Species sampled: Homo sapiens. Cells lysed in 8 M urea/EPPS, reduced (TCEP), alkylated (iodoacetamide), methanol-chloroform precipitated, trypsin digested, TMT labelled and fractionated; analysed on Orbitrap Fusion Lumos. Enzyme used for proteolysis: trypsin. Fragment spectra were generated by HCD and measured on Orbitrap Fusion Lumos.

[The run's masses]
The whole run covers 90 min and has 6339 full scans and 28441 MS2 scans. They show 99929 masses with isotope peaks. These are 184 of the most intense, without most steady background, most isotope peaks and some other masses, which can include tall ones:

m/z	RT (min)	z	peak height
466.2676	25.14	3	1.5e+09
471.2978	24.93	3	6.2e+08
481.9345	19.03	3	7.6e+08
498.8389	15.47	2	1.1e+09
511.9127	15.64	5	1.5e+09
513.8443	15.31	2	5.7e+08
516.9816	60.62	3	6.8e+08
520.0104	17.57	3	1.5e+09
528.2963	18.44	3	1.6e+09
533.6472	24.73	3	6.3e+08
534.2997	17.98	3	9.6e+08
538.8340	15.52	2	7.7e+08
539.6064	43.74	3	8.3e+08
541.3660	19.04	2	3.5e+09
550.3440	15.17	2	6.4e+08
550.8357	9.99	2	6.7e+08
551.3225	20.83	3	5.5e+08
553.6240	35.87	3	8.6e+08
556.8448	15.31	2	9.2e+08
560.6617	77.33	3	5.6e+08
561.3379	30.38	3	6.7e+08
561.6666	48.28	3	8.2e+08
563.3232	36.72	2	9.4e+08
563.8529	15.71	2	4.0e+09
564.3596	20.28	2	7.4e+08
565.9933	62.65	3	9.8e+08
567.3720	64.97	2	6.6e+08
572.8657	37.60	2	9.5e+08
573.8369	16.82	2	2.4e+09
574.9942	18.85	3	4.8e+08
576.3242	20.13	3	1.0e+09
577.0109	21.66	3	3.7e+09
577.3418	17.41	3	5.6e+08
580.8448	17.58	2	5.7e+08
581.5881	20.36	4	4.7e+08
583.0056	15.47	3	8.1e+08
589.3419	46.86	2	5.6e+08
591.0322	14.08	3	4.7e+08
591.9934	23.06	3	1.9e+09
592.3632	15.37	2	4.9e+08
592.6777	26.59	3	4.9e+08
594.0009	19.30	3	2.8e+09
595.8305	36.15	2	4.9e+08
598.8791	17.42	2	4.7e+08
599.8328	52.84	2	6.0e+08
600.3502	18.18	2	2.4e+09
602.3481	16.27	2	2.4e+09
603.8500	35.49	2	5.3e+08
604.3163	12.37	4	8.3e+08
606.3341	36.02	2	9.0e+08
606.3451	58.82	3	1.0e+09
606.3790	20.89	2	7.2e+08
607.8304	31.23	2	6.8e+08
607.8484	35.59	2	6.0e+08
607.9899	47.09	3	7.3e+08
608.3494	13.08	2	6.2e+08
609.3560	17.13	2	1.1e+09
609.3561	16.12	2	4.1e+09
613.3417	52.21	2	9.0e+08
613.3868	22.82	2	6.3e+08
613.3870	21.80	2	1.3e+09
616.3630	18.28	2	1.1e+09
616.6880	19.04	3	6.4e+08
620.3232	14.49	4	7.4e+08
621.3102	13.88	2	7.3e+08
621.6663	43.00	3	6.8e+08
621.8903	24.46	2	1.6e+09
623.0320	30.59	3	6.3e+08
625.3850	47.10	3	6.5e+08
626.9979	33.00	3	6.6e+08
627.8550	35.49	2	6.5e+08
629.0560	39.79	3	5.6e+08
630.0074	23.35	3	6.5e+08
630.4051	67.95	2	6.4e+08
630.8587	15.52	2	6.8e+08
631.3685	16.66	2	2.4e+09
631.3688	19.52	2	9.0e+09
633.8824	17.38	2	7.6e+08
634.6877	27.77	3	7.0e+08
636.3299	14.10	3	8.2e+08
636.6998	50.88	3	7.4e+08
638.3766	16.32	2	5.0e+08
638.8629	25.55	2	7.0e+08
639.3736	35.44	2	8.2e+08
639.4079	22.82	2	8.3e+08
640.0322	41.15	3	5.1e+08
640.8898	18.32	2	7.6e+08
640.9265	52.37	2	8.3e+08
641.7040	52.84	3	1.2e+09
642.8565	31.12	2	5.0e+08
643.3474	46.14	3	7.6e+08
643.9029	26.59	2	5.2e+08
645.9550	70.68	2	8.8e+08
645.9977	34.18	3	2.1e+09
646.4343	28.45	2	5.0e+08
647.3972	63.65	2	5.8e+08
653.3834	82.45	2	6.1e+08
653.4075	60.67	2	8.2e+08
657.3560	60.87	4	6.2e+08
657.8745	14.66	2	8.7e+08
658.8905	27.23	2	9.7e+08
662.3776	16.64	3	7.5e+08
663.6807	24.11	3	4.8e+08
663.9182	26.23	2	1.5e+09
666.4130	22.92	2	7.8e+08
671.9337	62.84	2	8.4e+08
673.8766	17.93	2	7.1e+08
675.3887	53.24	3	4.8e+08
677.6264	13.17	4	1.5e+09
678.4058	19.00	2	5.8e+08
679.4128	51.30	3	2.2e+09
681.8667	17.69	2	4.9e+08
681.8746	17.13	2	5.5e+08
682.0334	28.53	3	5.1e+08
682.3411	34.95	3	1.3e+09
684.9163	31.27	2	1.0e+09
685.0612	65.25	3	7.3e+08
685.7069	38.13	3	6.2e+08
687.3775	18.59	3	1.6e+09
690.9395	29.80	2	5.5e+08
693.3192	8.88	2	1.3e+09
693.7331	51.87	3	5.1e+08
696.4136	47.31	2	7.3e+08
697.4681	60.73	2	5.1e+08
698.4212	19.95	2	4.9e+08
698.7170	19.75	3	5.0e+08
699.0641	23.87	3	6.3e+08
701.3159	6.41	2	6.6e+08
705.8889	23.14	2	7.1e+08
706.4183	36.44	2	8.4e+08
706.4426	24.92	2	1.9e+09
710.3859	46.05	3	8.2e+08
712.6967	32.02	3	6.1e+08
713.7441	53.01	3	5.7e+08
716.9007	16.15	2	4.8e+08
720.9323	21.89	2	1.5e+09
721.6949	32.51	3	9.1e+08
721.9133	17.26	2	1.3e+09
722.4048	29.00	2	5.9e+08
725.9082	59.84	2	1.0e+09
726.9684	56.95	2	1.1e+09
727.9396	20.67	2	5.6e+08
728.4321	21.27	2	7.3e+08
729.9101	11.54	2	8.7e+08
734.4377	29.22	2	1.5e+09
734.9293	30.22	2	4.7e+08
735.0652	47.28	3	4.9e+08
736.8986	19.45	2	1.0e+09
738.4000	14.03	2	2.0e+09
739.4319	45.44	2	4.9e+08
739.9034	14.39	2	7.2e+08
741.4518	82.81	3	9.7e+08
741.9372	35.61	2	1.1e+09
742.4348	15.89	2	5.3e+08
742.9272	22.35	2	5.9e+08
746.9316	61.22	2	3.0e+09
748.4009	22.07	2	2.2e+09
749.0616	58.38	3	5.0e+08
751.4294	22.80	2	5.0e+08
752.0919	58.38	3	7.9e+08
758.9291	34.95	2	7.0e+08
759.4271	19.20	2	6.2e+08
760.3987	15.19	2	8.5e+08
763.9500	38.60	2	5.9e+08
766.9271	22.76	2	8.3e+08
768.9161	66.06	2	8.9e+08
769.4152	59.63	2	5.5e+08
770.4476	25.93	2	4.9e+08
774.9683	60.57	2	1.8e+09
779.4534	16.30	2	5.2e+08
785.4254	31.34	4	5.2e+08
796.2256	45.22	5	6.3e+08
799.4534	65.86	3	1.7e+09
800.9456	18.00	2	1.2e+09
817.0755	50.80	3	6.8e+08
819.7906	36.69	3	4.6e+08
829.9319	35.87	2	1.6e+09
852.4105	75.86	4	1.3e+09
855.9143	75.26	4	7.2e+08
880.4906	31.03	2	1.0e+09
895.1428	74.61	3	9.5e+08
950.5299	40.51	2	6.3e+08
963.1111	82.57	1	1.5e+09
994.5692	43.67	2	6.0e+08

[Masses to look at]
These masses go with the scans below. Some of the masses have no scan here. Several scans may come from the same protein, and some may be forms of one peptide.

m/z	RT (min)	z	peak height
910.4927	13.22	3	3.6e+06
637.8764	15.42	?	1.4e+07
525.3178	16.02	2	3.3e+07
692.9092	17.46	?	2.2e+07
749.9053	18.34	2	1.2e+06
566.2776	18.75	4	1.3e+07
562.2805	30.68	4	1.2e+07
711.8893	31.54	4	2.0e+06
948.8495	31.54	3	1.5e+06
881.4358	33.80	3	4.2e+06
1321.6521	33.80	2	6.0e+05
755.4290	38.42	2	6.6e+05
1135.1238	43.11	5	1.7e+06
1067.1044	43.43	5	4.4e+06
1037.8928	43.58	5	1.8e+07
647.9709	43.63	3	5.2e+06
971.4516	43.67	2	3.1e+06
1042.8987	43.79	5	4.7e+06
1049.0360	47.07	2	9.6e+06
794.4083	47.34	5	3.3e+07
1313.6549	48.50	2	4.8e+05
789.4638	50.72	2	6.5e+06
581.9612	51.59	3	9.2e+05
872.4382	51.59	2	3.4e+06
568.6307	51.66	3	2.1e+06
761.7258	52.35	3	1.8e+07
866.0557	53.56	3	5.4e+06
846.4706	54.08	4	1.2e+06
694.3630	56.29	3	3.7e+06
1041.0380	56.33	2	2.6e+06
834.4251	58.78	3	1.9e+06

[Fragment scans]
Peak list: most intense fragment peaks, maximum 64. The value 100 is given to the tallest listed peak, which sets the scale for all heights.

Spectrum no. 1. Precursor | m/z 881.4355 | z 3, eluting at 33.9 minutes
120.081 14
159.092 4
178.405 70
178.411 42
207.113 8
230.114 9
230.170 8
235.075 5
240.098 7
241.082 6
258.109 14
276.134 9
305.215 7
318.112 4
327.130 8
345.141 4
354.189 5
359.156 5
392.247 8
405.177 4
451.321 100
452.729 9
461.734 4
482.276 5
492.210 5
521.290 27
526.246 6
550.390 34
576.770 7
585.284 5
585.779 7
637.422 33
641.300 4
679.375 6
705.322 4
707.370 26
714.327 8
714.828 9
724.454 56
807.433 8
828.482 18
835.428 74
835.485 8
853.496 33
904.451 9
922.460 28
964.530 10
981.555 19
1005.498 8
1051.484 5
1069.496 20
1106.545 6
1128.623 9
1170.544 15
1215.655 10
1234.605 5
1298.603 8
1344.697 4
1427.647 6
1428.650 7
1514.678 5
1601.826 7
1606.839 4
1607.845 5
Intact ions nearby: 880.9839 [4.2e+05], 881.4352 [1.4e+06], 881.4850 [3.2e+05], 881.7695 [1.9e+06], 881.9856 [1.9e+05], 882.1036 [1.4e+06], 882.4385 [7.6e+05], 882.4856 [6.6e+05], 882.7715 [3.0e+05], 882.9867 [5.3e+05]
Best hit: (+304.21)-SEWQSM(+15.99)TQESFQESSVK(+304.21) [very strong, 99%]
Source protein: SUN domain-containing protein 2 (SUN2, Q9UH99)
Assigned peaks: {"451.321": "y1", "550.390": "y2", "637.422": "y3", "724.454": "y4", "853.496": "y5", "981.555": "y6", "1128.623": "y7", "1215.655": "y8", "1344.697": "y9", "392.247": "b1", "521.290": "b2", "707.370": "b3", "835.428": "b4", "922.460": "b5", "1069.496": "b6", "1170.544": "b7", "1298.603": "b8", "1427.647": "b9", "1514.678": "b10", "835.485": "y5-18", "964.530": "y6-17", "482.276": "y6-18^2+", "1005.498": "b6-64", "1051.484": "b6-18", "1106.545": "b7-64", "1234.605": "b8-64", "679.375": "a3", "807.433": "a4", "230.114": "internal TQ", "235.075": "internal SM(+15.99)", "240.098": "internal QE-18", "258.109": "internal QE", "276.134": "internal FQ", "327.130": "internal QES-18", "345.141": "internal QES", "359.156": "internal TQE", "405.177": "internal FQE", "492.210": "internal QESF", "120.081": "immonium F", "159.092": "immonium W", "305.215": "cleaved tag", "1428.650": "b9 iso1"}

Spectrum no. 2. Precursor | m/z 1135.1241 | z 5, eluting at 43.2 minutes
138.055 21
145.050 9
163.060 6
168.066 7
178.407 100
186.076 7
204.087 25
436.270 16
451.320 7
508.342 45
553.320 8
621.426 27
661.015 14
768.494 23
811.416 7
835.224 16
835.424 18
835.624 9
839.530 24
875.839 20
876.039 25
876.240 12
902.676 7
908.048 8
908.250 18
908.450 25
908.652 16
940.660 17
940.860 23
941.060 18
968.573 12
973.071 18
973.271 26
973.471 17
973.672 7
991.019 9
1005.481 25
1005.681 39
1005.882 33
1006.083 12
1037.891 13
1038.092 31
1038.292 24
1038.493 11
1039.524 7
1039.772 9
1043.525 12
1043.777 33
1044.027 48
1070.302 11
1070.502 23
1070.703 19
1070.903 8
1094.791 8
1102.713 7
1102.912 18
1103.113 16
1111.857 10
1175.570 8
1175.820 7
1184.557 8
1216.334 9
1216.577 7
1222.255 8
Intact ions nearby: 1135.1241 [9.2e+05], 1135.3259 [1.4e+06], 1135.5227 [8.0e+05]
Best hit: (+304.21)-VVRPDSELGERPPEDN(+1702.58)QSFQYDHEAFLGK(+304.21) at M+1 [strong, 90%]
Source protein: Reticulocalbin-1 (RCN1, Q15293)
Assigned peaks: {"451.320": "y1", "508.342": "y2", "621.426": "y3", "768.494": "y4", "839.530": "y5", "968.573": "y6", "553.320": "y7^2+", "436.270": "b5^2+", "991.019": "b15^2+", "661.015": "b15^3+", "1039.524": "b16-17^2+", "138.055": "HexNAc fragment", "168.066": "HexNAc-2H2O", "186.076": "HexNAc-H2O", "204.087": "HexNAc", "908.048": "Y3^5+", "1043.525": "Y1^4+", "908.250": "Y3^5+ iso1", "908.450": "Y3^5+ iso2", "908.652": "Y3^5+ iso3", "1043.777": "Y1^4+ iso1", "1044.027": "Y1^4+ iso2"}

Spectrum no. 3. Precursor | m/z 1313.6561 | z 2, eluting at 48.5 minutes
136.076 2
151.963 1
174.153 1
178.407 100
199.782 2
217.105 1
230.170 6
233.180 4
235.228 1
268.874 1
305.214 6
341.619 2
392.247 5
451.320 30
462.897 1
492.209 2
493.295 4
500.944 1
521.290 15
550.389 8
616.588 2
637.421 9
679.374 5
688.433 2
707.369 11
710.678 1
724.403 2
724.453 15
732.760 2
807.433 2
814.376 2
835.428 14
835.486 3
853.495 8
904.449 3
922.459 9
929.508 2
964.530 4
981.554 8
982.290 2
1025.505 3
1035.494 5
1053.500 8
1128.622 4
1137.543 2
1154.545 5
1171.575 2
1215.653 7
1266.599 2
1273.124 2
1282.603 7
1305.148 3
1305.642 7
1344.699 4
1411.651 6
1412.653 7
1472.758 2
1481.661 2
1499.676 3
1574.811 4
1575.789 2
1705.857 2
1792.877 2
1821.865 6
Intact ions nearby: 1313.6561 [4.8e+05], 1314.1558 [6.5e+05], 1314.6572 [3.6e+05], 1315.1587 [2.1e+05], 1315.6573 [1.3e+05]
Compared with scan 1, the neutral mass is about 15.99 Da lighter. Recurring here: scan 1's y2, y3, y4, y5, y6, y7, y8 and y9. Shifted by that mass: scan 1's b6 to 1053.500, b7 to 1154.545, b8 to 1282.603, b9 to 1411.651.
Best hit: (+304.21)-SEWQSMTQESFQESSVK(+304.21) [very strong, 99%]
Source protein: SUN domain-containing protein 2 (SUN2, Q9UH99)
Assigned peaks: {"451.320": "y1", "550.389": "y2", "637.421": "y3", "724.453": "y4", "853.495": "y5", "981.554": "y6", "1128.622": "y7", "1215.653": "y8", "1344.699": "y9", "1472.758": "y10", "392.247": "b1", "521.290": "b2", "707.369": "b3", "835.428": "b4", "922.459": "b5", "1053.500": "b6", "1154.545": "b7", "1282.603": "b8", "1411.651": "b9", "835.486": "y5-18", "964.530": "y6-17", "904.449": "b5-18", "1035.494": "b6-18", "1481.661": "b10-17", "493.295": "a2", "679.374": "a3", "807.433": "a4", "1025.505": "a6", "1305.148": "p-17^2+", "492.209": "internal QESF", "305.214": "cleaved tag", "1305.642": "p-17^2+ iso1", "1412.653": "b9 iso1"}

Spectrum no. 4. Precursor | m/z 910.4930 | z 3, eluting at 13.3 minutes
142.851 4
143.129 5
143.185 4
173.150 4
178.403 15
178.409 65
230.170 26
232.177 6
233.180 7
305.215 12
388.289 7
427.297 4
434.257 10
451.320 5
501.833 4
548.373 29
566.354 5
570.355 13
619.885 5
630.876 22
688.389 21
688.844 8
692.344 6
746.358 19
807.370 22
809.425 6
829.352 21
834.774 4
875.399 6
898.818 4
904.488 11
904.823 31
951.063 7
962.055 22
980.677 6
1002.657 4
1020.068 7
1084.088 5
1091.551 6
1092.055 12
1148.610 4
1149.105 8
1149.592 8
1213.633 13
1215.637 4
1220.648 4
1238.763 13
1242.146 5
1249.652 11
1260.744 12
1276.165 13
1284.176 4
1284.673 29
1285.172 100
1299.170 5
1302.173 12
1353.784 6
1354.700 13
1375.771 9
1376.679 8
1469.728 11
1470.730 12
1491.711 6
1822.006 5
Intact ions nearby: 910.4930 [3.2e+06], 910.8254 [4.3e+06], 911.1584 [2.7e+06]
Best hit: none found

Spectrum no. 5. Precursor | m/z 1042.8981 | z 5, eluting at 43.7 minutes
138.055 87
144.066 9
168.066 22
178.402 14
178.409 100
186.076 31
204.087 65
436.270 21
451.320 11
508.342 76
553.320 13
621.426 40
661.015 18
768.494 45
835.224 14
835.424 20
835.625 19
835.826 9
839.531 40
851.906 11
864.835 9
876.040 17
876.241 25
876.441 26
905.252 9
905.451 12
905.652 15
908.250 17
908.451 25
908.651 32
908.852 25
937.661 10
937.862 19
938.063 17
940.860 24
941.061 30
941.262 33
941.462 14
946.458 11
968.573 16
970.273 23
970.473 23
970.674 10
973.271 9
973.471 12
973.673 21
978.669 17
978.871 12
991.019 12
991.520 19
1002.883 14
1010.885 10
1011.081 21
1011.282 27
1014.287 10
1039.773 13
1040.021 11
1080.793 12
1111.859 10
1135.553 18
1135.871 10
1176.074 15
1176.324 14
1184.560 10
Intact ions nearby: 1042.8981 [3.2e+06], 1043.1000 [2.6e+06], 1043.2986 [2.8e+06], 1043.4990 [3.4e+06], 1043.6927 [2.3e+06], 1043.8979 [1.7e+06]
Best hit: no peptide assigned

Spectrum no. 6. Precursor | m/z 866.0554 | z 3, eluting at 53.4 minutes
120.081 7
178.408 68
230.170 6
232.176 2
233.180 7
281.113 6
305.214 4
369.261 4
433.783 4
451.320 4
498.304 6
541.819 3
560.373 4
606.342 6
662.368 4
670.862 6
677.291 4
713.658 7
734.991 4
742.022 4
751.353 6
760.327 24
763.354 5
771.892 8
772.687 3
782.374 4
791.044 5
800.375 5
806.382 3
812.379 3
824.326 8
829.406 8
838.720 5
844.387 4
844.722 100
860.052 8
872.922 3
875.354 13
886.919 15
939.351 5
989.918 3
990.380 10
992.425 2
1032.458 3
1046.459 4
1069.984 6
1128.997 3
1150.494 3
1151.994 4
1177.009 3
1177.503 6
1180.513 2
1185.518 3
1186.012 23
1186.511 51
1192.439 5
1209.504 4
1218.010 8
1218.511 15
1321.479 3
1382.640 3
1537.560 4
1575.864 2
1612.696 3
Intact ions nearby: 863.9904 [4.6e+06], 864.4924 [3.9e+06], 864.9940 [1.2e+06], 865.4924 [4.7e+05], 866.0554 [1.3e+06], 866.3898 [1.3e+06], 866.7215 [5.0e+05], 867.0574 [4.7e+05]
Best hit: (+304.21)-K(+304.21)EESEESDDDM(+15.99)GFGLFD + a sodium ion in place of a proton (+21.982 Da) (site open) [strong, 90%]
Source protein: Large ribosomal subunit protein P2 (RPLP2, P05387) (or a close relative)
Assigned peaks: {"677.291": "y6", "824.326": "y7", "939.351": "y8", "369.261": "b1^2+", "433.783": "b2^2+", "498.304": "b3^2+", "541.819": "b4^2+", "606.342": "b5^2+", "670.862": "b6^2+", "771.892": "b8^2+", "829.406": "b9^2+", "886.919": "b10^2+", "760.327": "y7-64", "875.354": "y8-64", "990.380": "y9-64", "1192.439": "y11-64", "1321.479": "y12-64", "1537.560": "y14-64", "844.722": "p-64^3+", "860.052": "p-18^3+", "120.081": "immonium F", "305.214": "cleaved tag"}

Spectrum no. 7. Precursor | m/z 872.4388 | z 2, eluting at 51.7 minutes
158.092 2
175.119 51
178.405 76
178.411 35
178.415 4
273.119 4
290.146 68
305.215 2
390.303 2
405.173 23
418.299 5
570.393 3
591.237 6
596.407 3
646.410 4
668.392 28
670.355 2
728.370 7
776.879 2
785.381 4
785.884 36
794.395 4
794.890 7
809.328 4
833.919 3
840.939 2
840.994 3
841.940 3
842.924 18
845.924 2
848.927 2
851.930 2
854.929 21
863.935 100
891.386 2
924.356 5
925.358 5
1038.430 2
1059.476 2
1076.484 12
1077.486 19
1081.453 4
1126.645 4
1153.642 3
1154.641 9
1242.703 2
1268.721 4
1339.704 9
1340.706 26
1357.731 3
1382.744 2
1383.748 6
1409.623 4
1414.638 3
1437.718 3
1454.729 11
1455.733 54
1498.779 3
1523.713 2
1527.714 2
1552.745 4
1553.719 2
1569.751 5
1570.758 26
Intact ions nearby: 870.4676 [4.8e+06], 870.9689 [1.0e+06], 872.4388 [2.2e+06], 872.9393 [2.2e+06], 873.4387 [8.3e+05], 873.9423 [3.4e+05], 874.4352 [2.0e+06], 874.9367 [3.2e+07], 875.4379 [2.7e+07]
Best hit: (+304.21)-ILDSVGIEADDDR, carrying a sodium ion in place of a proton (+21.982 Da) at an undetermined site [strong, 90%]
Source protein: Large ribosomal subunit protein P2 (RPLP2, P05387)
Assigned peaks: {"175.119": "y1", "290.146": "y2", "405.173": "y3", "591.237": "y5", "1076.484": "y10", "418.299": "b1", "668.392": "b3", "1153.642": "b8", "1339.704": "b10", "1454.729": "b11", "1569.751": "b12", "158.092": "y1-17", "273.119": "y2-17", "390.303": "a1", "305.215": "cleaved tag"}

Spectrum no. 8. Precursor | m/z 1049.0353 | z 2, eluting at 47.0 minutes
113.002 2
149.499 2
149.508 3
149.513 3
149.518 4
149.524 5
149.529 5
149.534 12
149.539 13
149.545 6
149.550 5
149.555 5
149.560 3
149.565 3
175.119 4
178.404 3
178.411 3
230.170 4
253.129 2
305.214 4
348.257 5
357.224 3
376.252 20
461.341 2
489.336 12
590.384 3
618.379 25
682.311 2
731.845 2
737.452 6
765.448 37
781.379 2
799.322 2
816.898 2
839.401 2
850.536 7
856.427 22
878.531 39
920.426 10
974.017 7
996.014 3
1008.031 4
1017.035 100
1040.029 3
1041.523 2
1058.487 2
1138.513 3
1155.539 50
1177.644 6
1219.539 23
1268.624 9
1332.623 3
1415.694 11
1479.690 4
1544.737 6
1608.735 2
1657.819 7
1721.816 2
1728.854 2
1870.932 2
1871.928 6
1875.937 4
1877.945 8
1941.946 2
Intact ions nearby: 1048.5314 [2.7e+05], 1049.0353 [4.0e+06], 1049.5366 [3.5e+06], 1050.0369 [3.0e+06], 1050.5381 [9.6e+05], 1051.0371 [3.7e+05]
Best hit: (+304.21)-ALEFIPSDQQNEM(+15.99)VR [very strong, 99%]
Source protein: Pumilio homolog 1 (PUM1, Q14671)
Assigned peaks: {"175.119": "y1", "920.426": "y7", "1219.539": "y10", "1332.623": "y11", "1479.690": "y12", "1608.735": "y13", "1721.816": "y14", "376.252": "b1", "489.336": "b2", "618.379": "b3", "765.448": "b4", "878.531": "b5", "1177.644": "b8", "357.224": "y3-64", "856.427": "y7-64", "1058.487": "y9-64", "1155.539": "y10-64", "1268.624": "y11-64", "1415.694": "y12-64", "1544.737": "y13-64", "1657.819": "y14-64", "348.257": "a1", "461.341": "a2", "590.384": "a3", "737.452": "a4", "850.536": "a5", "1017.035": "p-64^2+", "1040.029": "p-18^2+", "305.214": "cleaved tag"}

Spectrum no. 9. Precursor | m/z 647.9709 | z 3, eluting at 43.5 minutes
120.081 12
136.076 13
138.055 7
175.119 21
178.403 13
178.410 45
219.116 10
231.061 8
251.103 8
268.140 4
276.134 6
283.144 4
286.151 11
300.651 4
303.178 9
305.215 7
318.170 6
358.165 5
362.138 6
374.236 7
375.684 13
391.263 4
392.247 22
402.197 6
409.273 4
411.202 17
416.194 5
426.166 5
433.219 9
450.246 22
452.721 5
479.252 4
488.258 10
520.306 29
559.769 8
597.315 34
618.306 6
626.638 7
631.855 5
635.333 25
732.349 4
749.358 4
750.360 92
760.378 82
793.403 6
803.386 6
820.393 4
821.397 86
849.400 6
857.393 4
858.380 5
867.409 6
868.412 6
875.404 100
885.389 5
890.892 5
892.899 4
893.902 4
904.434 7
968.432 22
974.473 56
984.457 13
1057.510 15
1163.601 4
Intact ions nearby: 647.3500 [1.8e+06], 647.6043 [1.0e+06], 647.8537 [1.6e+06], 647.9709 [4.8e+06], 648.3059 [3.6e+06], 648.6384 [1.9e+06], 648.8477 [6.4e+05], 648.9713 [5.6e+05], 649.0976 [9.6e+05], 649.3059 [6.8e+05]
Best hit: (+304.21)-SQDDAM(+15.99)VDYFFQR [very strong, 99%]
Source protein: Pumilio homolog 1 (PUM1, Q14671)
Assigned peaks: {"175.119": "y1", "303.178": "y2", "450.246": "y3", "597.315": "y4", "760.378": "y5", "875.404": "y6", "974.473": "y7", "392.247": "b1", "520.306": "b2", "635.333": "b3", "750.360": "b4", "821.397": "b5", "968.432": "b6", "286.151": "y2-17", "433.219": "y3-17", "857.393": "y6-18", "858.380": "y6-17", "1057.510": "y8-64", "618.306": "b3-17", "732.349": "b4-18", "803.386": "b5-18", "904.434": "b6-64", "793.403": "a5", "626.638": "p-64^3+", "231.061": "internal DD", "276.134": "internal FQ", "362.138": "internal M(+15.99)VD", "426.166": "internal DYF", "120.081": "immonium F", "136.076": "immonium Y", "305.215": "cleaved tag"}

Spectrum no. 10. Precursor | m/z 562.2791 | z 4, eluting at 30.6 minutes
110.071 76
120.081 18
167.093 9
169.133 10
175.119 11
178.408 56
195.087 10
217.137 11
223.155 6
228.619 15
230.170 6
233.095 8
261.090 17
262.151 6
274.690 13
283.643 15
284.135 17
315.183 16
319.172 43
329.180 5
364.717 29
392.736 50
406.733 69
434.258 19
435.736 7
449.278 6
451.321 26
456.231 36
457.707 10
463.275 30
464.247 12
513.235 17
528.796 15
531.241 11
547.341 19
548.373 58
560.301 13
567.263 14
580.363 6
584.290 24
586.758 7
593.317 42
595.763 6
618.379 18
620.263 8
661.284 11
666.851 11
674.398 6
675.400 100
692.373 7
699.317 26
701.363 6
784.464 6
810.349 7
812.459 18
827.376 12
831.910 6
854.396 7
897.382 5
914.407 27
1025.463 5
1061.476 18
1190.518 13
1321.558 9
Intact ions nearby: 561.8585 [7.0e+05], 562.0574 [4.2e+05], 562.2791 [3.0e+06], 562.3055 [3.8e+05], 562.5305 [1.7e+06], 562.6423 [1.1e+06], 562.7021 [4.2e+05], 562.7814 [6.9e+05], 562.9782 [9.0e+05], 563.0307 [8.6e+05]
Best hit: (+304.21)-EIAGHIMEFSQDQHGSR [very strong, 99%]
Source protein: Pumilio homolog 1 (PUM1, Q14671)
Assigned peaks: {"175.119": "y1", "262.151": "y2", "319.172": "y3", "456.231": "y4", "228.619": "y4^2+", "584.290": "y5", "699.317": "y6", "827.376": "y7", "914.407": "y8", "457.707": "y8^2+", "1061.476": "y9", "531.241": "y9^2+", "1190.518": "y10", "595.763": "y10^2+", "1321.558": "y11", "661.284": "y11^2+", "567.263": "y15^3+", "434.258": "b1", "547.341": "b2", "618.379": "b3", "675.400": "b4", "812.459": "b5", "406.733": "b5^2+", "463.275": "b6^2+", "528.796": "b7^2+", "593.317": "b8^2+", "666.851": "b9^2+", "831.910": "b12^2+", "283.643": "y5-18^2+", "284.135": "y5-17^2+", "810.349": "y7-17", "897.382": "y8-17", "586.758": "y10-18^2+", "701.363": "b10-18^2+", "784.464": "a5", "167.093": "internal GH-28", "195.087": "internal GH", "233.095": "internal ME-28", "261.090": "internal ME", "110.071": "immonium H", "120.081": "immonium F"}

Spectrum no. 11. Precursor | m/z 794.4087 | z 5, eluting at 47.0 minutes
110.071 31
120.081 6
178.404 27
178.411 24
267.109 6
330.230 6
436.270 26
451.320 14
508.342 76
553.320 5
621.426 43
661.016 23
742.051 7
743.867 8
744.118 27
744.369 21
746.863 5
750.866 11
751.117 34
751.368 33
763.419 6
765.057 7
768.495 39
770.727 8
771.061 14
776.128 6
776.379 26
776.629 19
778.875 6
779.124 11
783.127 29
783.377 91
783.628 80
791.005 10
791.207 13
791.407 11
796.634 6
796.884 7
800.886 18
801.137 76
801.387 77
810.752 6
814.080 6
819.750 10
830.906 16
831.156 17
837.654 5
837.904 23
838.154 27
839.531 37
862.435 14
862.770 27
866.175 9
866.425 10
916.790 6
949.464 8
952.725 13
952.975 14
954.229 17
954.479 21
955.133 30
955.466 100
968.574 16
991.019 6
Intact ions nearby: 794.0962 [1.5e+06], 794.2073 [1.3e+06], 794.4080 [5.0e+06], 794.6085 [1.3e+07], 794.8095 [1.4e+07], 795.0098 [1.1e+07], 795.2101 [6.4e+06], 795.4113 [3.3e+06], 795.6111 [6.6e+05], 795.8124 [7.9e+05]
Best hit: (+304.21)-VVRPDSELGERPPEDNQSFQYDHEAFLGK(+304.21) [very strong, 99%]
Source protein: Reticulocalbin-1 (RCN1, Q15293)
Assigned peaks: {"451.320": "y1", "508.342": "y2", "621.426": "y3", "768.495": "y4", "839.531": "y5", "968.574": "y6", "553.320": "y7^2+", "330.230": "b3^2+", "436.270": "b5^2+", "991.019": "b15^2+", "661.016": "b15^3+", "770.727": "b18^3+", "819.750": "b19^3+", "862.435": "b20^3+", "916.790": "b21^3+", "955.133": "b22^3+", "763.419": "b11-17^2+", "791.005": "p-17^5+", "110.071": "immonium H", "120.081": "immonium F", "771.061": "b18^3+ iso1", "791.207": "p-17^5+ iso1", "791.407": "p-17^5+ iso2", "862.770": "b20^3+ iso1", "955.466": "b22^3+ iso1"}

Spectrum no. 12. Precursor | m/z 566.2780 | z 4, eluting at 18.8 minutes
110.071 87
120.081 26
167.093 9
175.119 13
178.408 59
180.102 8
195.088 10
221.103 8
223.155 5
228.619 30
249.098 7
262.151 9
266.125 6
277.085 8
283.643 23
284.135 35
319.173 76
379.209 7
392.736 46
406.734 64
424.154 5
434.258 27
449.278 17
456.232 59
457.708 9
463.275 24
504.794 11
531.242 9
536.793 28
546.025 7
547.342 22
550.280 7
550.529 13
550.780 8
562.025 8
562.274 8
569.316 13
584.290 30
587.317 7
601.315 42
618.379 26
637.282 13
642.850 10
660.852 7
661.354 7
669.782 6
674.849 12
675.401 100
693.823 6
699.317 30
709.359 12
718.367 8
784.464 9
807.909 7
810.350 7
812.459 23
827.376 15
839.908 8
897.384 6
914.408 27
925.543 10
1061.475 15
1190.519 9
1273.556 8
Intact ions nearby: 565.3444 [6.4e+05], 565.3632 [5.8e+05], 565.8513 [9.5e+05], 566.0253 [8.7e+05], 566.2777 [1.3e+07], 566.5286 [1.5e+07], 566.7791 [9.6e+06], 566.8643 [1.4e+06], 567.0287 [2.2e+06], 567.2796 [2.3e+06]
Relative to scan 10, this peptide measures about 16.00 Da heavier. The peaks in common include that scan's y5, y6, y7, y8, y8^2+, y9, y9^2+ and y10. Moved by the same mass, divided by the ion's charge: that scan's b7^2+ to 536.793, b8^2+ to 601.315, b9^2+ to 674.849, b12^2+ to 839.908.
Best hit: (+304.21)-EIAGHIM(+15.99)EFSQDQHGSR [very strong, 99%]
Source protein: Pumilio homolog 1 (PUM1, Q14671)
Assigned peaks: {"175.119": "y1", "262.151": "y2", "319.173": "y3", "456.232": "y4", "228.619": "y4^2+", "584.290": "y5", "699.317": "y6", "827.376": "y7", "914.408": "y8", "457.708": "y8^2+", "1061.475": "y9", "531.242": "y9^2+", "1190.519": "y10", "434.258": "b1", "547.342": "b2", "618.379": "b3", "675.401": "b4", "812.459": "b5", "406.734": "b5^2+", "925.543": "b6", "463.275": "b6^2+", "536.793": "b7^2+", "601.315": "b8^2+", "674.849": "b9^2+", "718.367": "b10^2+", "839.908": "b12^2+", "283.643": "y5-18^2+", "284.135": "y5-17^2+", "810.350": "y7-17", "897.384": "y8-17", "1273.556": "y11-64", "709.359": "b10-18^2+", "784.464": "a5", "550.280": "p-64^4+", "562.025": "p-17^4+", "167.093": "internal GH-28", "195.088": "internal GH", "266.125": "internal QH", "277.085": "internal M(+15.99)E", "379.209": "internal IAGH", "424.154": "internal M(+15.99)EF", "110.071": "immonium H", "120.081": "immonium F", "550.529": "p-64^4+ iso1", "550.780": "p-64^4+ iso2", "562.274": "p-17^4+ iso1"}

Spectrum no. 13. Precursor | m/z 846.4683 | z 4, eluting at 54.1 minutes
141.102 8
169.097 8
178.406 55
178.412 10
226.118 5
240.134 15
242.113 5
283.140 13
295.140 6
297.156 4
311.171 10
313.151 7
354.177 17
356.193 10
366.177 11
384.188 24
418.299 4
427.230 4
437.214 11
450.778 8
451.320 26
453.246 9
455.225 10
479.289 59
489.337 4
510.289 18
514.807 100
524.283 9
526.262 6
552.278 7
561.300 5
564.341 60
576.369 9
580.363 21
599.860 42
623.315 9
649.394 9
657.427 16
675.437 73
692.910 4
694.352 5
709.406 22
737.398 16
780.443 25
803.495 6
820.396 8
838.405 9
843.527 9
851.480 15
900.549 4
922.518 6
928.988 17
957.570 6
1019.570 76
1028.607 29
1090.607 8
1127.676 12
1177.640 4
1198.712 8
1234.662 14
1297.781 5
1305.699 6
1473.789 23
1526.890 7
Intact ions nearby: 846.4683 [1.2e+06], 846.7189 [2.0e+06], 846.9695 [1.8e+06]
Best hit: (+304.21)-LASVPAGGAVAVSAAPGSAAPAAGSAPAAAEEK(+304.21) [very strong, 99%]
Source protein: Large ribosomal subunit protein P2 (RPLP2, P05387)
Assigned peaks: {"451.320": "y1", "580.363": "y2", "709.406": "y3", "780.443": "y4", "851.480": "y5", "922.518": "y6", "1019.570": "y7", "510.289": "y7^2+", "1090.607": "y8", "1177.640": "y9", "1234.662": "y10", "1305.699": "y11", "1473.789": "y13", "737.398": "y13^2+", "928.988": "y18^2+", "418.299": "b1", "489.337": "b2", "576.369": "b3", "675.437": "b4", "843.527": "b6", "900.549": "b7", "957.570": "b8", "1028.607": "b9", "1127.676": "b10", "1198.712": "b11", "1297.781": "b12", "1526.890": "b15", "453.246": "y6-17^2+", "657.427": "b4-18", "141.102": "internal PA-28", "169.097": "internal PA", "226.118": "internal PAG", "240.134": "internal AAP", "242.113": "internal PGS", "283.140": "internal PAGG", "297.156": "internal AAPG", "311.171": "internal AAPA", "313.151": "internal APGS", "354.177": "internal PAGGA", "384.188": "internal PGSAA", "455.225": "internal PAAGSA"}

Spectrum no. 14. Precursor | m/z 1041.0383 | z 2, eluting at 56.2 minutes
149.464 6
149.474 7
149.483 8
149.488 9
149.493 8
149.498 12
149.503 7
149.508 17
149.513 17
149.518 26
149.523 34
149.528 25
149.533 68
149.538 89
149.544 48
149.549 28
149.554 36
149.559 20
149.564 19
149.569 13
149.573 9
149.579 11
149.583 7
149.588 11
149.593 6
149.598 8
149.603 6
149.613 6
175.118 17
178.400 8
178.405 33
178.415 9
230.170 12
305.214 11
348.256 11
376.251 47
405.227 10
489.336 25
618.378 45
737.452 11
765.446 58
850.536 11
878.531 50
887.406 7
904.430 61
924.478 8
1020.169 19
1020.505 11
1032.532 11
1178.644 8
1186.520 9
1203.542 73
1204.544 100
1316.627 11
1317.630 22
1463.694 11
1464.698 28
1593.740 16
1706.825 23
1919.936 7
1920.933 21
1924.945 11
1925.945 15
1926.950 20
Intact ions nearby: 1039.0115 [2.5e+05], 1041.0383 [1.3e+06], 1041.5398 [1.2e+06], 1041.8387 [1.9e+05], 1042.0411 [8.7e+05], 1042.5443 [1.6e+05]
Compared with scan 8, this peptide measures about 15.99 Da lighter. Shared peaks include scan 8's b1, b2, b3, b4, b5 and y1. Moved by the same mass: that scan's y7 to 904.430, y10 to 1203.542, y11 to 1316.627, y12 to 1463.694.
Best hit: (+304.21)-ALEFIPSDQQNEMVR [very strong, 99%]
Source protein: Pumilio homolog 1 (PUM1, Q14671)
Assigned peaks: {"175.118": "y1", "405.227": "y3", "904.430": "y7", "1203.542": "y10", "1316.627": "y11", "1463.694": "y12", "376.251": "b1", "489.336": "b2", "618.378": "b3", "765.446": "b4", "878.531": "b5", "887.406": "y7-17", "1186.520": "y10-17", "348.256": "a1", "737.452": "a4", "850.536": "a5", "1032.532": "p-17^2+", "305.214": "cleaved tag", "1204.544": "y10 iso1"}

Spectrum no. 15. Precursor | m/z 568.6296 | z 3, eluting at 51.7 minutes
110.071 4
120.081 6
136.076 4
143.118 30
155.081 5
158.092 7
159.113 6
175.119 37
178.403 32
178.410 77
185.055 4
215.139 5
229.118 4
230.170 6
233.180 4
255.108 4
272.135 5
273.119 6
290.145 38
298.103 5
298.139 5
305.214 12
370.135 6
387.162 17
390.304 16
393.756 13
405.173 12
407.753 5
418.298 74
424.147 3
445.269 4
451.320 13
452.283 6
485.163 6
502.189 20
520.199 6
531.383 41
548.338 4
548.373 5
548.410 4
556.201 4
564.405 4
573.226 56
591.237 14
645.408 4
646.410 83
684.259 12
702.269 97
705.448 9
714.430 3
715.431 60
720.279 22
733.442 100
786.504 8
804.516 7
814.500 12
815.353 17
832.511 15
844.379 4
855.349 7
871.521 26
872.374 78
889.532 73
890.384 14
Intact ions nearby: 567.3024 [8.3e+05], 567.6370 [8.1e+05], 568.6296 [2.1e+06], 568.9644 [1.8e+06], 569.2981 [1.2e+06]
Best hit: no peptide assigned

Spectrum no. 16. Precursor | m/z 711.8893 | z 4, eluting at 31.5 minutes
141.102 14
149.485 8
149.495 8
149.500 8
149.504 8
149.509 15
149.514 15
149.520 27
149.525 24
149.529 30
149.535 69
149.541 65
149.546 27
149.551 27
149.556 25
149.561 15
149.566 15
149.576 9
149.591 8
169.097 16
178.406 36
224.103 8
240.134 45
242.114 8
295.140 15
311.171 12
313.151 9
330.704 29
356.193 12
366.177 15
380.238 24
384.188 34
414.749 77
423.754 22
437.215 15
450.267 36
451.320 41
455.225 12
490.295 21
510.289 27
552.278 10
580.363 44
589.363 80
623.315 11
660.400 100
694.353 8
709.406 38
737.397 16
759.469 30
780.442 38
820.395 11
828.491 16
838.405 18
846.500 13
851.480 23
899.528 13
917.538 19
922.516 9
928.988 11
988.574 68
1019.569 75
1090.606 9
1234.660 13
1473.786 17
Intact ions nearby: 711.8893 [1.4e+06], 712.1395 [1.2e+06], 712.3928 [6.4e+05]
Compared with scan 13, the neutral mass is about 538.32 Da lighter. Shared peaks include that scan's y6, y7, y7^2+, y8, y10, y13, y13^2+ and y18^2+. Shifted by that mass: that scan's b9 to 490.295 (b3 here), b10 to 589.363 (b4 here), b11 to 660.400 (b5 here), b12 to 759.469 (b6 here), b15 to 988.574 (b9 here).
Best hit: (+304.21)-GGAVAVSAAPGSAAPAAGSAPAAAEEK(+304.21) [very strong, 99%]
Source protein: Large ribosomal subunit protein P2 (RPLP2, P05387)
Assigned peaks: {"451.320": "y1", "580.363": "y2", "709.406": "y3", "780.442": "y4", "851.480": "y5", "922.516": "y6", "1019.569": "y7", "510.289": "y7^2+", "1090.606": "y8", "1234.660": "y10", "1473.786": "y13", "737.397": "y13^2+", "928.988": "y18^2+", "490.295": "b3", "589.363": "b4", "660.400": "b5", "759.469": "b6", "846.500": "b7", "917.538": "b8", "988.574": "b9", "828.491": "b7-18", "899.528": "b8-18", "141.102": "internal AP-28", "169.097": "internal AP", "224.103": "internal PGS-18", "240.134": "internal AAP", "242.114": "internal PGS", "311.171": "internal AAPA", "313.151": "internal APGS", "384.188": "internal PGSAA", "455.225": "internal PAAGSA"}

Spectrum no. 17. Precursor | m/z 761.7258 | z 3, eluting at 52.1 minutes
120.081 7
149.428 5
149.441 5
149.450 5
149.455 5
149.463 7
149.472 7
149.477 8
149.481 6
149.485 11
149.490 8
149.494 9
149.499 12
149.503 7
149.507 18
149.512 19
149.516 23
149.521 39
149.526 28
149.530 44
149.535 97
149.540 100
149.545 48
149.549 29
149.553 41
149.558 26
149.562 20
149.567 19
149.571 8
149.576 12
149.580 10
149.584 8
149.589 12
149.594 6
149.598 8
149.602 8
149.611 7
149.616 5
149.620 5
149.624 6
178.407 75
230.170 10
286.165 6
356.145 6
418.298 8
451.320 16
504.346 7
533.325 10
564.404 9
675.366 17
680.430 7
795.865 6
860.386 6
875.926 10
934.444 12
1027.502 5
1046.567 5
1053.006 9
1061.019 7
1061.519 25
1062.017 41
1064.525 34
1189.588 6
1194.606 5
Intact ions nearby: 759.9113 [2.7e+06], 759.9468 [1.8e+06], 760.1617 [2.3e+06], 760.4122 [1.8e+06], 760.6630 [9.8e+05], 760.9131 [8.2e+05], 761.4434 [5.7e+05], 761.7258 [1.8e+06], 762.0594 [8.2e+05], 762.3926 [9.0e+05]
Best hit: (+304.21)-IDNDGDGFVTTEELK(+304.21) with a sodium ion in place of a proton (+21.982 Da) (unlocalised) [weak, 40%] or something else [weak, 60%]
Source protein: Reticulocalbin-1 (RCN1, Q15293), if the peptide is right
Assigned peaks: {"451.320": "y1", "564.404": "y2", "1046.567": "y6", "675.366": "y9^2+", "875.926": "y13^2+", "418.298": "b1", "533.325": "b2", "934.444": "b6", "120.081": "immonium F"}

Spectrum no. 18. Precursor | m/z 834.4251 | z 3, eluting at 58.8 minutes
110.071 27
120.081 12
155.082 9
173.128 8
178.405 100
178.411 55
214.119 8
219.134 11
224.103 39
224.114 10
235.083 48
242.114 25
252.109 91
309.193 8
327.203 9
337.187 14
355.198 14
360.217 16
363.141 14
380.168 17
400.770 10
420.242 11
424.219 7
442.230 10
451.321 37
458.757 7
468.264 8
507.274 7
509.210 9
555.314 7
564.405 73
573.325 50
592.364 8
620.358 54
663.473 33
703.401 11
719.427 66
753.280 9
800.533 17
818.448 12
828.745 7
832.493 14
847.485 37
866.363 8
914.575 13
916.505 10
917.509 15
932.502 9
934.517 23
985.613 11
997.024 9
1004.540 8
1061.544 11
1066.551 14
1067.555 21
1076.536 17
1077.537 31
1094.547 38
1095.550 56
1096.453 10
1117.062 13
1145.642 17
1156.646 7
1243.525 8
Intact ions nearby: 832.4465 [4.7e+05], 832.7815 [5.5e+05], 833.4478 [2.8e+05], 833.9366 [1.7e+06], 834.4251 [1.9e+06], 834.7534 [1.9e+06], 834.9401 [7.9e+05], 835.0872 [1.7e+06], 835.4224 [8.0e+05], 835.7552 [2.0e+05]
Best hit: NHQEEDLTEFLC(+57.02)ANHVLK(+304.21) [strong, 90%]
Source protein: Protein canopy homolog 3 (CNPY3, Q9BT09)
Assigned peaks: {"451.321": "y1", "564.405": "y2", "663.473": "y3", "800.533": "y4", "400.770": "y4^2+", "914.575": "y5", "985.613": "y6", "1145.642": "y7", "573.325": "y7^2+", "703.401": "y9^2+", "818.448": "y11^2+", "932.502": "y13^2+", "997.024": "y14^2+", "1061.544": "y15^2+", "252.109": "b2", "380.168": "b3", "509.210": "b4", "753.280": "b6", "866.363": "b7", "1096.453": "b9", "1243.525": "b10", "1117.062": "y16-17^2+", "235.083": "b2-17", "363.141": "b3-17", "224.114": "a2", "828.745": "p-17^3+", "110.071": "immonium H", "120.081": "immonium F"}

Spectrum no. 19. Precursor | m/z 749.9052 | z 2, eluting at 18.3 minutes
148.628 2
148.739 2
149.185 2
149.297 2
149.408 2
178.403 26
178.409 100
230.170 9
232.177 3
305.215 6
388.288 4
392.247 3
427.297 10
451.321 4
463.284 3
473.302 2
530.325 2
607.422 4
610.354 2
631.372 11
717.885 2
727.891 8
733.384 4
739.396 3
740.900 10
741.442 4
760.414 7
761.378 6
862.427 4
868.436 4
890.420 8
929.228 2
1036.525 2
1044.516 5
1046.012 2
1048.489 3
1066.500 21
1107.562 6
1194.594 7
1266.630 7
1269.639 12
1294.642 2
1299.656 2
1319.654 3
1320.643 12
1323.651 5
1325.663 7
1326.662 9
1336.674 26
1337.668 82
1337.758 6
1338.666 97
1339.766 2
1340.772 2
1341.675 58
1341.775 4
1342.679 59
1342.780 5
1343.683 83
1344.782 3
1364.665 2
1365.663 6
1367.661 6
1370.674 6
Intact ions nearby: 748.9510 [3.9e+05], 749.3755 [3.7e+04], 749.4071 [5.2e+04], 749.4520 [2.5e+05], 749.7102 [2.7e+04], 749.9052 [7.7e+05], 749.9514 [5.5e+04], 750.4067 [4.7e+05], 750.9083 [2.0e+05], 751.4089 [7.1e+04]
Best hit: no confident match

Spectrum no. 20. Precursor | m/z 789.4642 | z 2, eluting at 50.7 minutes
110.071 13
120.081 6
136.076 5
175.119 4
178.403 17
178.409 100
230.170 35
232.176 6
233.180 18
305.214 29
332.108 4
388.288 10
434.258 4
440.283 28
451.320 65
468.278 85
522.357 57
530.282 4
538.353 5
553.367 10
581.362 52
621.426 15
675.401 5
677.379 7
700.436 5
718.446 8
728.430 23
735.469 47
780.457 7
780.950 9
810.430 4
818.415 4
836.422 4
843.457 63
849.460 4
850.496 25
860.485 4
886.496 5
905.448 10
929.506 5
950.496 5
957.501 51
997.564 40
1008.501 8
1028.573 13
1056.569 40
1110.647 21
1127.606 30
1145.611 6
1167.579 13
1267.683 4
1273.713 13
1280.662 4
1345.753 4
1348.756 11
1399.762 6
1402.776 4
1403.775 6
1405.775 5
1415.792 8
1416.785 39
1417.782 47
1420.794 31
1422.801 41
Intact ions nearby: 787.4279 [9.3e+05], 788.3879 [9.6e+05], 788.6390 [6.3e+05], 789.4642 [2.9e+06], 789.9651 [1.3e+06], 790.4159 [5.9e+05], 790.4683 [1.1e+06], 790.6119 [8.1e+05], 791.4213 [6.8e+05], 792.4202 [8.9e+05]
Best hit: (+304.21)-YIFDNVAK(+304.21) [very strong, 99%]
Source protein: Reticulocalbin-1 (RCN1, Q15293)
Assigned peaks: {"451.320": "y1", "522.357": "y2", "621.426": "y3", "735.469": "y4", "850.496": "y5", "997.564": "y6", "1110.647": "y7", "468.278": "b1", "581.362": "b2", "728.430": "b3", "843.457": "b4", "957.501": "b5", "1056.569": "b6", "1127.606": "b7", "718.446": "y4-17", "440.283": "a1", "553.367": "a2", "700.436": "a3", "929.506": "a5", "1028.573": "a6", "780.457": "p-18^2+", "780.950": "p-17^2+", "120.081": "immonium F", "136.076": "immonium Y", "305.214": "cleaved tag"}

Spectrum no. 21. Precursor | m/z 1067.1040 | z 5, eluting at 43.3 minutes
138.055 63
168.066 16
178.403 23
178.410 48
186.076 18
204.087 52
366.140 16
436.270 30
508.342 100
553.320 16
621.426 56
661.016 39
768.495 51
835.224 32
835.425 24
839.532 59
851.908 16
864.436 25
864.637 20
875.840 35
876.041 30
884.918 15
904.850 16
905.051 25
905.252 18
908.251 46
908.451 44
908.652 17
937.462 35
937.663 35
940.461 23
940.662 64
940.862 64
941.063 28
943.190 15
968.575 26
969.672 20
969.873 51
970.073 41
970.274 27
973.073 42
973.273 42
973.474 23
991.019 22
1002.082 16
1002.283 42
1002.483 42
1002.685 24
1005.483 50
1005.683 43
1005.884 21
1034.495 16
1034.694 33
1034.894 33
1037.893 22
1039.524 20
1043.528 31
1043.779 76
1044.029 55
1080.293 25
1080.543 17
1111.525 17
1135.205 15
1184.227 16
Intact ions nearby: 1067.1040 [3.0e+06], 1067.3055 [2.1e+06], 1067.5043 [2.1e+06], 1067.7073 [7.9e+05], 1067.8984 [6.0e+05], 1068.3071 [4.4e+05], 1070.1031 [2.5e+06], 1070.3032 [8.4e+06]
Best hit: (+304.21)-VVRPDSELGERPPEDN(+1362.48)QSFQYDHEAFLGK(+304.21) at M+1 [strong, 90%]
Source protein: Reticulocalbin-1 (RCN1, Q15293)
Assigned peaks: {"508.342": "y2", "621.426": "y3", "768.495": "y4", "839.532": "y5", "968.575": "y6", "553.320": "y7^2+", "436.270": "b5^2+", "991.019": "b15^2+", "661.016": "b15^3+", "864.436": "y12-18^2+", "1039.524": "b16-17^2+", "138.055": "HexNAc fragment", "168.066": "HexNAc-2H2O", "186.076": "HexNAc-H2O", "204.087": "HexNAc", "366.140": "HexHexNAc", "904.850": "Y2+Fuc^5+", "940.461": "Y4^5+", "1043.528": "Y1^4+", "905.051": "Y2+Fuc^5+ iso1", "905.252": "Y2+Fuc^5+ iso2", "940.662": "Y4^5+ iso1", "940.862": "Y4^5+ iso2", "941.063": "Y4^5+ iso3", "1043.779": "Y1^4+ iso1", "1044.029": "Y1^4+ iso2"}

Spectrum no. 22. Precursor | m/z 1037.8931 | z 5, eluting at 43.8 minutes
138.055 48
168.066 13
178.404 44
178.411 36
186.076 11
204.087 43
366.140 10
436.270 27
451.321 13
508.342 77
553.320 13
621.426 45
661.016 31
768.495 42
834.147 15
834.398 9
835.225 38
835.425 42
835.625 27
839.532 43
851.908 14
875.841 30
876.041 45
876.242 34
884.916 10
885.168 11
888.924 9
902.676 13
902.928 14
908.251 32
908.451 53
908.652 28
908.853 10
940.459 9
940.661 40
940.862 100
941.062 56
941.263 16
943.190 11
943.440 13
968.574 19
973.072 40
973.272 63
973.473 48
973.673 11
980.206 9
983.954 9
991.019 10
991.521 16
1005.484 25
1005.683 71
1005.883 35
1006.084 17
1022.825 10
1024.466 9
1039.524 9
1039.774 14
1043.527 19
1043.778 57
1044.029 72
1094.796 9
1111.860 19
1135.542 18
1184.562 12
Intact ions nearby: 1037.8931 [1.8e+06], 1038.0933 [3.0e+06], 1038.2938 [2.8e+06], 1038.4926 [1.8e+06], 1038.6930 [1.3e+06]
Best hit: (+304.21)-VVRPDSELGERPPEDN(+1216.42)QSFQYDHEAFLGK(+304.21) at M+1 [strong, 90%]
Source protein: Reticulocalbin-1 (RCN1, Q15293)
Assigned peaks: {"451.321": "y1", "508.342": "y2", "621.426": "y3", "768.495": "y4", "839.532": "y5", "968.574": "y6", "553.320": "y7^2+", "436.270": "b5^2+", "991.019": "b15^2+", "661.016": "b15^3+", "1039.524": "b16-17^2+", "138.055": "HexNAc fragment", "168.066": "HexNAc-2H2O", "186.076": "HexNAc-H2O", "204.087": "HexNAc", "366.140": "HexHexNAc", "940.459": "Y4^5+", "1043.527": "Y1^4+", "940.661": "Y4^5+ iso1", "940.862": "Y4^5+ iso2", "941.062": "Y4^5+ iso3", "991.521": "b15^2+ iso1", "1043.778": "Y1^4+ iso1", "1044.029": "Y1^4+ iso2"}

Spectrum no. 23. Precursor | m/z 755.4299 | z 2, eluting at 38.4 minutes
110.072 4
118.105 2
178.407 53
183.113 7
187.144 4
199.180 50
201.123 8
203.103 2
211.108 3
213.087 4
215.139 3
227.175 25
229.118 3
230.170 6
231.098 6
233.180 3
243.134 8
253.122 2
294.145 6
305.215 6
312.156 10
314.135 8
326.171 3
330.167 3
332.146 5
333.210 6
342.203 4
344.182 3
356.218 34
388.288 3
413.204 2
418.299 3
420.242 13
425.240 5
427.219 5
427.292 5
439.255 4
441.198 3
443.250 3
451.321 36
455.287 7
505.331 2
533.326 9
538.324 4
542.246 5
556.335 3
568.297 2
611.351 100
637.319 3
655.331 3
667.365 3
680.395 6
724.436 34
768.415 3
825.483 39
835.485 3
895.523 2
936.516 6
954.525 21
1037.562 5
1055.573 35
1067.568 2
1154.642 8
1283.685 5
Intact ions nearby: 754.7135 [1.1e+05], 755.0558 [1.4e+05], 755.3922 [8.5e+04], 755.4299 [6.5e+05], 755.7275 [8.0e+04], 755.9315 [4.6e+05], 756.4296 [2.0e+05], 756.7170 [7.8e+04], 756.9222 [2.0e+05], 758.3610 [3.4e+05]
Best hit: LIEVTETIC(+57.02)K(+304.21) [very strong, 99%]
Source protein: Protein canopy homolog 3 (CNPY3, Q9BT09)
Assigned peaks: {"451.321": "y1", "611.351": "y2", "724.436": "y3", "825.483": "y4", "954.525": "y5", "1055.573": "y6", "1154.642": "y7", "1283.685": "y8", "227.175": "b2", "356.218": "b3", "455.287": "b4", "556.335": "b5", "936.516": "y5-18", "1037.562": "y6-18", "538.324": "b5-18", "667.365": "b6-18", "768.415": "b7-18", "199.180": "a2", "427.292": "a4", "183.113": "internal VT-18", "187.144": "internal TI-28", "201.123": "internal VT", "203.103": "internal TE-28", "211.108": "internal EV-18", "213.087": "internal TE-18", "215.139": "internal TI", "229.118": "internal EV", "231.098": "internal TE", "243.134": "internal IE", "312.156": "internal EVT-18", "314.135": "internal TET-18", "326.171": "internal ETI-18", "330.167": "internal EVT", "332.146": "internal TET", "342.203": "internal IEV", "344.182": "internal ETI", "443.250": "internal IEVT", "305.215": "cleaved tag"}

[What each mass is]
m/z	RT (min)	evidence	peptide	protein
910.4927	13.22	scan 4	no label	-
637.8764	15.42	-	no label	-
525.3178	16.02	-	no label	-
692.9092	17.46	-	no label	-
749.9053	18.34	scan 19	no label	-
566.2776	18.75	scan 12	(+304.21)-EIAGHIM(+15.99)EFSQDQHGSR	PUM1
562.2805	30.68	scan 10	(+304.21)-EIAGHIMEFSQDQHGSR	PUM1
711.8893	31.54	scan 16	(+304.21)-GGAVAVSAAPGSAAPAAGSAPAAAEEK(+304.21)	RPLP2
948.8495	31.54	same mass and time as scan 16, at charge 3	(+304.21)-GGAVAVSAAPGSAAPAAGSAPAAAEEK(+304.21)	RPLP2
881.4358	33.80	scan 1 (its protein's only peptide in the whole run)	(+304.21)-SEWQSM(+15.99)TQESFQESSVK(+304.21)	SUN2 (rests on one peptide)
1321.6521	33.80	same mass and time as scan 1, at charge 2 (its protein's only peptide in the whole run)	(+304.21)-SEWQSM(+15.99)TQESFQESSVK(+304.21)	SUN2 (rests on one peptide)
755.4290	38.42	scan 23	LIEVTETIC(+57.02)K(+304.21)	CNPY3
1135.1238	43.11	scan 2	(+304.21)-VVRPDSELGERPPEDN(+1702.58)QSFQYDHEAFLGK(+304.21) at M+1	RCN1
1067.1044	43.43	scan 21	(+304.21)-VVRPDSELGERPPEDN(+1362.48)QSFQYDHEAFLGK(+304.21) at M+1	RCN1
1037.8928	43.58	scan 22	(+304.21)-VVRPDSELGERPPEDN(+1216.42)QSFQYDHEAFLGK(+304.21) at M+1	RCN1
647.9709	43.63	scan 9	(+304.21)-SQDDAM(+15.99)VDYFFQR	PUM1
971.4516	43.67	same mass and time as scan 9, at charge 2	(+304.21)-SQDDAM(+15.99)VDYFFQR	PUM1
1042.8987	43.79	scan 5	no label	-
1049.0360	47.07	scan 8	(+304.21)-ALEFIPSDQQNEM(+15.99)VR	PUM1
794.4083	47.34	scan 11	(+304.21)-VVRPDSELGERPPEDNQSFQYDHEAFLGK(+304.21)	RCN1
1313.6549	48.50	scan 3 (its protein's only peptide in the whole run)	(+304.21)-SEWQSMTQESFQESSVK(+304.21)	SUN2 (rests on one peptide)
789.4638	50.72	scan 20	(+304.21)-YIFDNVAK(+304.21)	RCN1
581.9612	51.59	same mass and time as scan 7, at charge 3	(+304.21)-ILDSVGIEADDDR with a sodium ion in place of a proton (+21.982 Da) (unlocalised)	RPLP2
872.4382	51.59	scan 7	(+304.21)-ILDSVGIEADDDR with a sodium ion in place of a proton (+21.982 Da) (unlocalised)	RPLP2
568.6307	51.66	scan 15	no label	-
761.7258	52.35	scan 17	(+304.21)-IDNDGDGFVTTEELK(+304.21) and a sodium ion in place of a proton (+21.982 Da), position not fixed by the fragments (only a guess)	RCN1, if the peptide is right
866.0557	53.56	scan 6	(+304.21)-K(+304.21)EESEESDDDM(+15.99)GFGLFD with a sodium ion in place of a proton (+21.982 Da) (unlocalised)	RPLP2 (or a close relative)
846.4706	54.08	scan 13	(+304.21)-LASVPAGGAVAVSAAPGSAAPAAGSAPAAAEEK(+304.21)	RPLP2
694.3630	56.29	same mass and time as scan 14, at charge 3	(+304.21)-ALEFIPSDQQNEMVR	PUM1
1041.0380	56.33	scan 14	(+304.21)-ALEFIPSDQQNEMVR	PUM1
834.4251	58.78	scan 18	NHQEEDLTEFLC(+57.02)ANHVLK(+304.21)	CNPY3

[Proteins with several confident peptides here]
- Scans 2, 11, 20, 21 and 22: 2 peptides of Reticulocalbin-1 (RCN1, Q15293). These scans cover residues 38-66 and 115-122 of its 331 residues. Scan 17 may belong here too.
- Scans 6, 7, 13 and 16: 4 peptides of Large ribosomal subunit protein P2 (RPLP2, P05387). These scans cover residues 26-38, 62-94 and 99-115 of its 115 residues. 1 of the peptides could also come from a close relative.
- Scans 8, 9, 10, 12 and 14: 3 peptides of Pumilio homolog 1 (PUM1, Q14671). These scans cover residues 75-87, 848-864 and 941-955 of its 1186 residues.
- Scans 18 and 23: 2 peptides of Protein canopy homolog 3 (CNPY3, Q9BT09). These scans cover residues 96-105 and 183-200 of its 278 residues.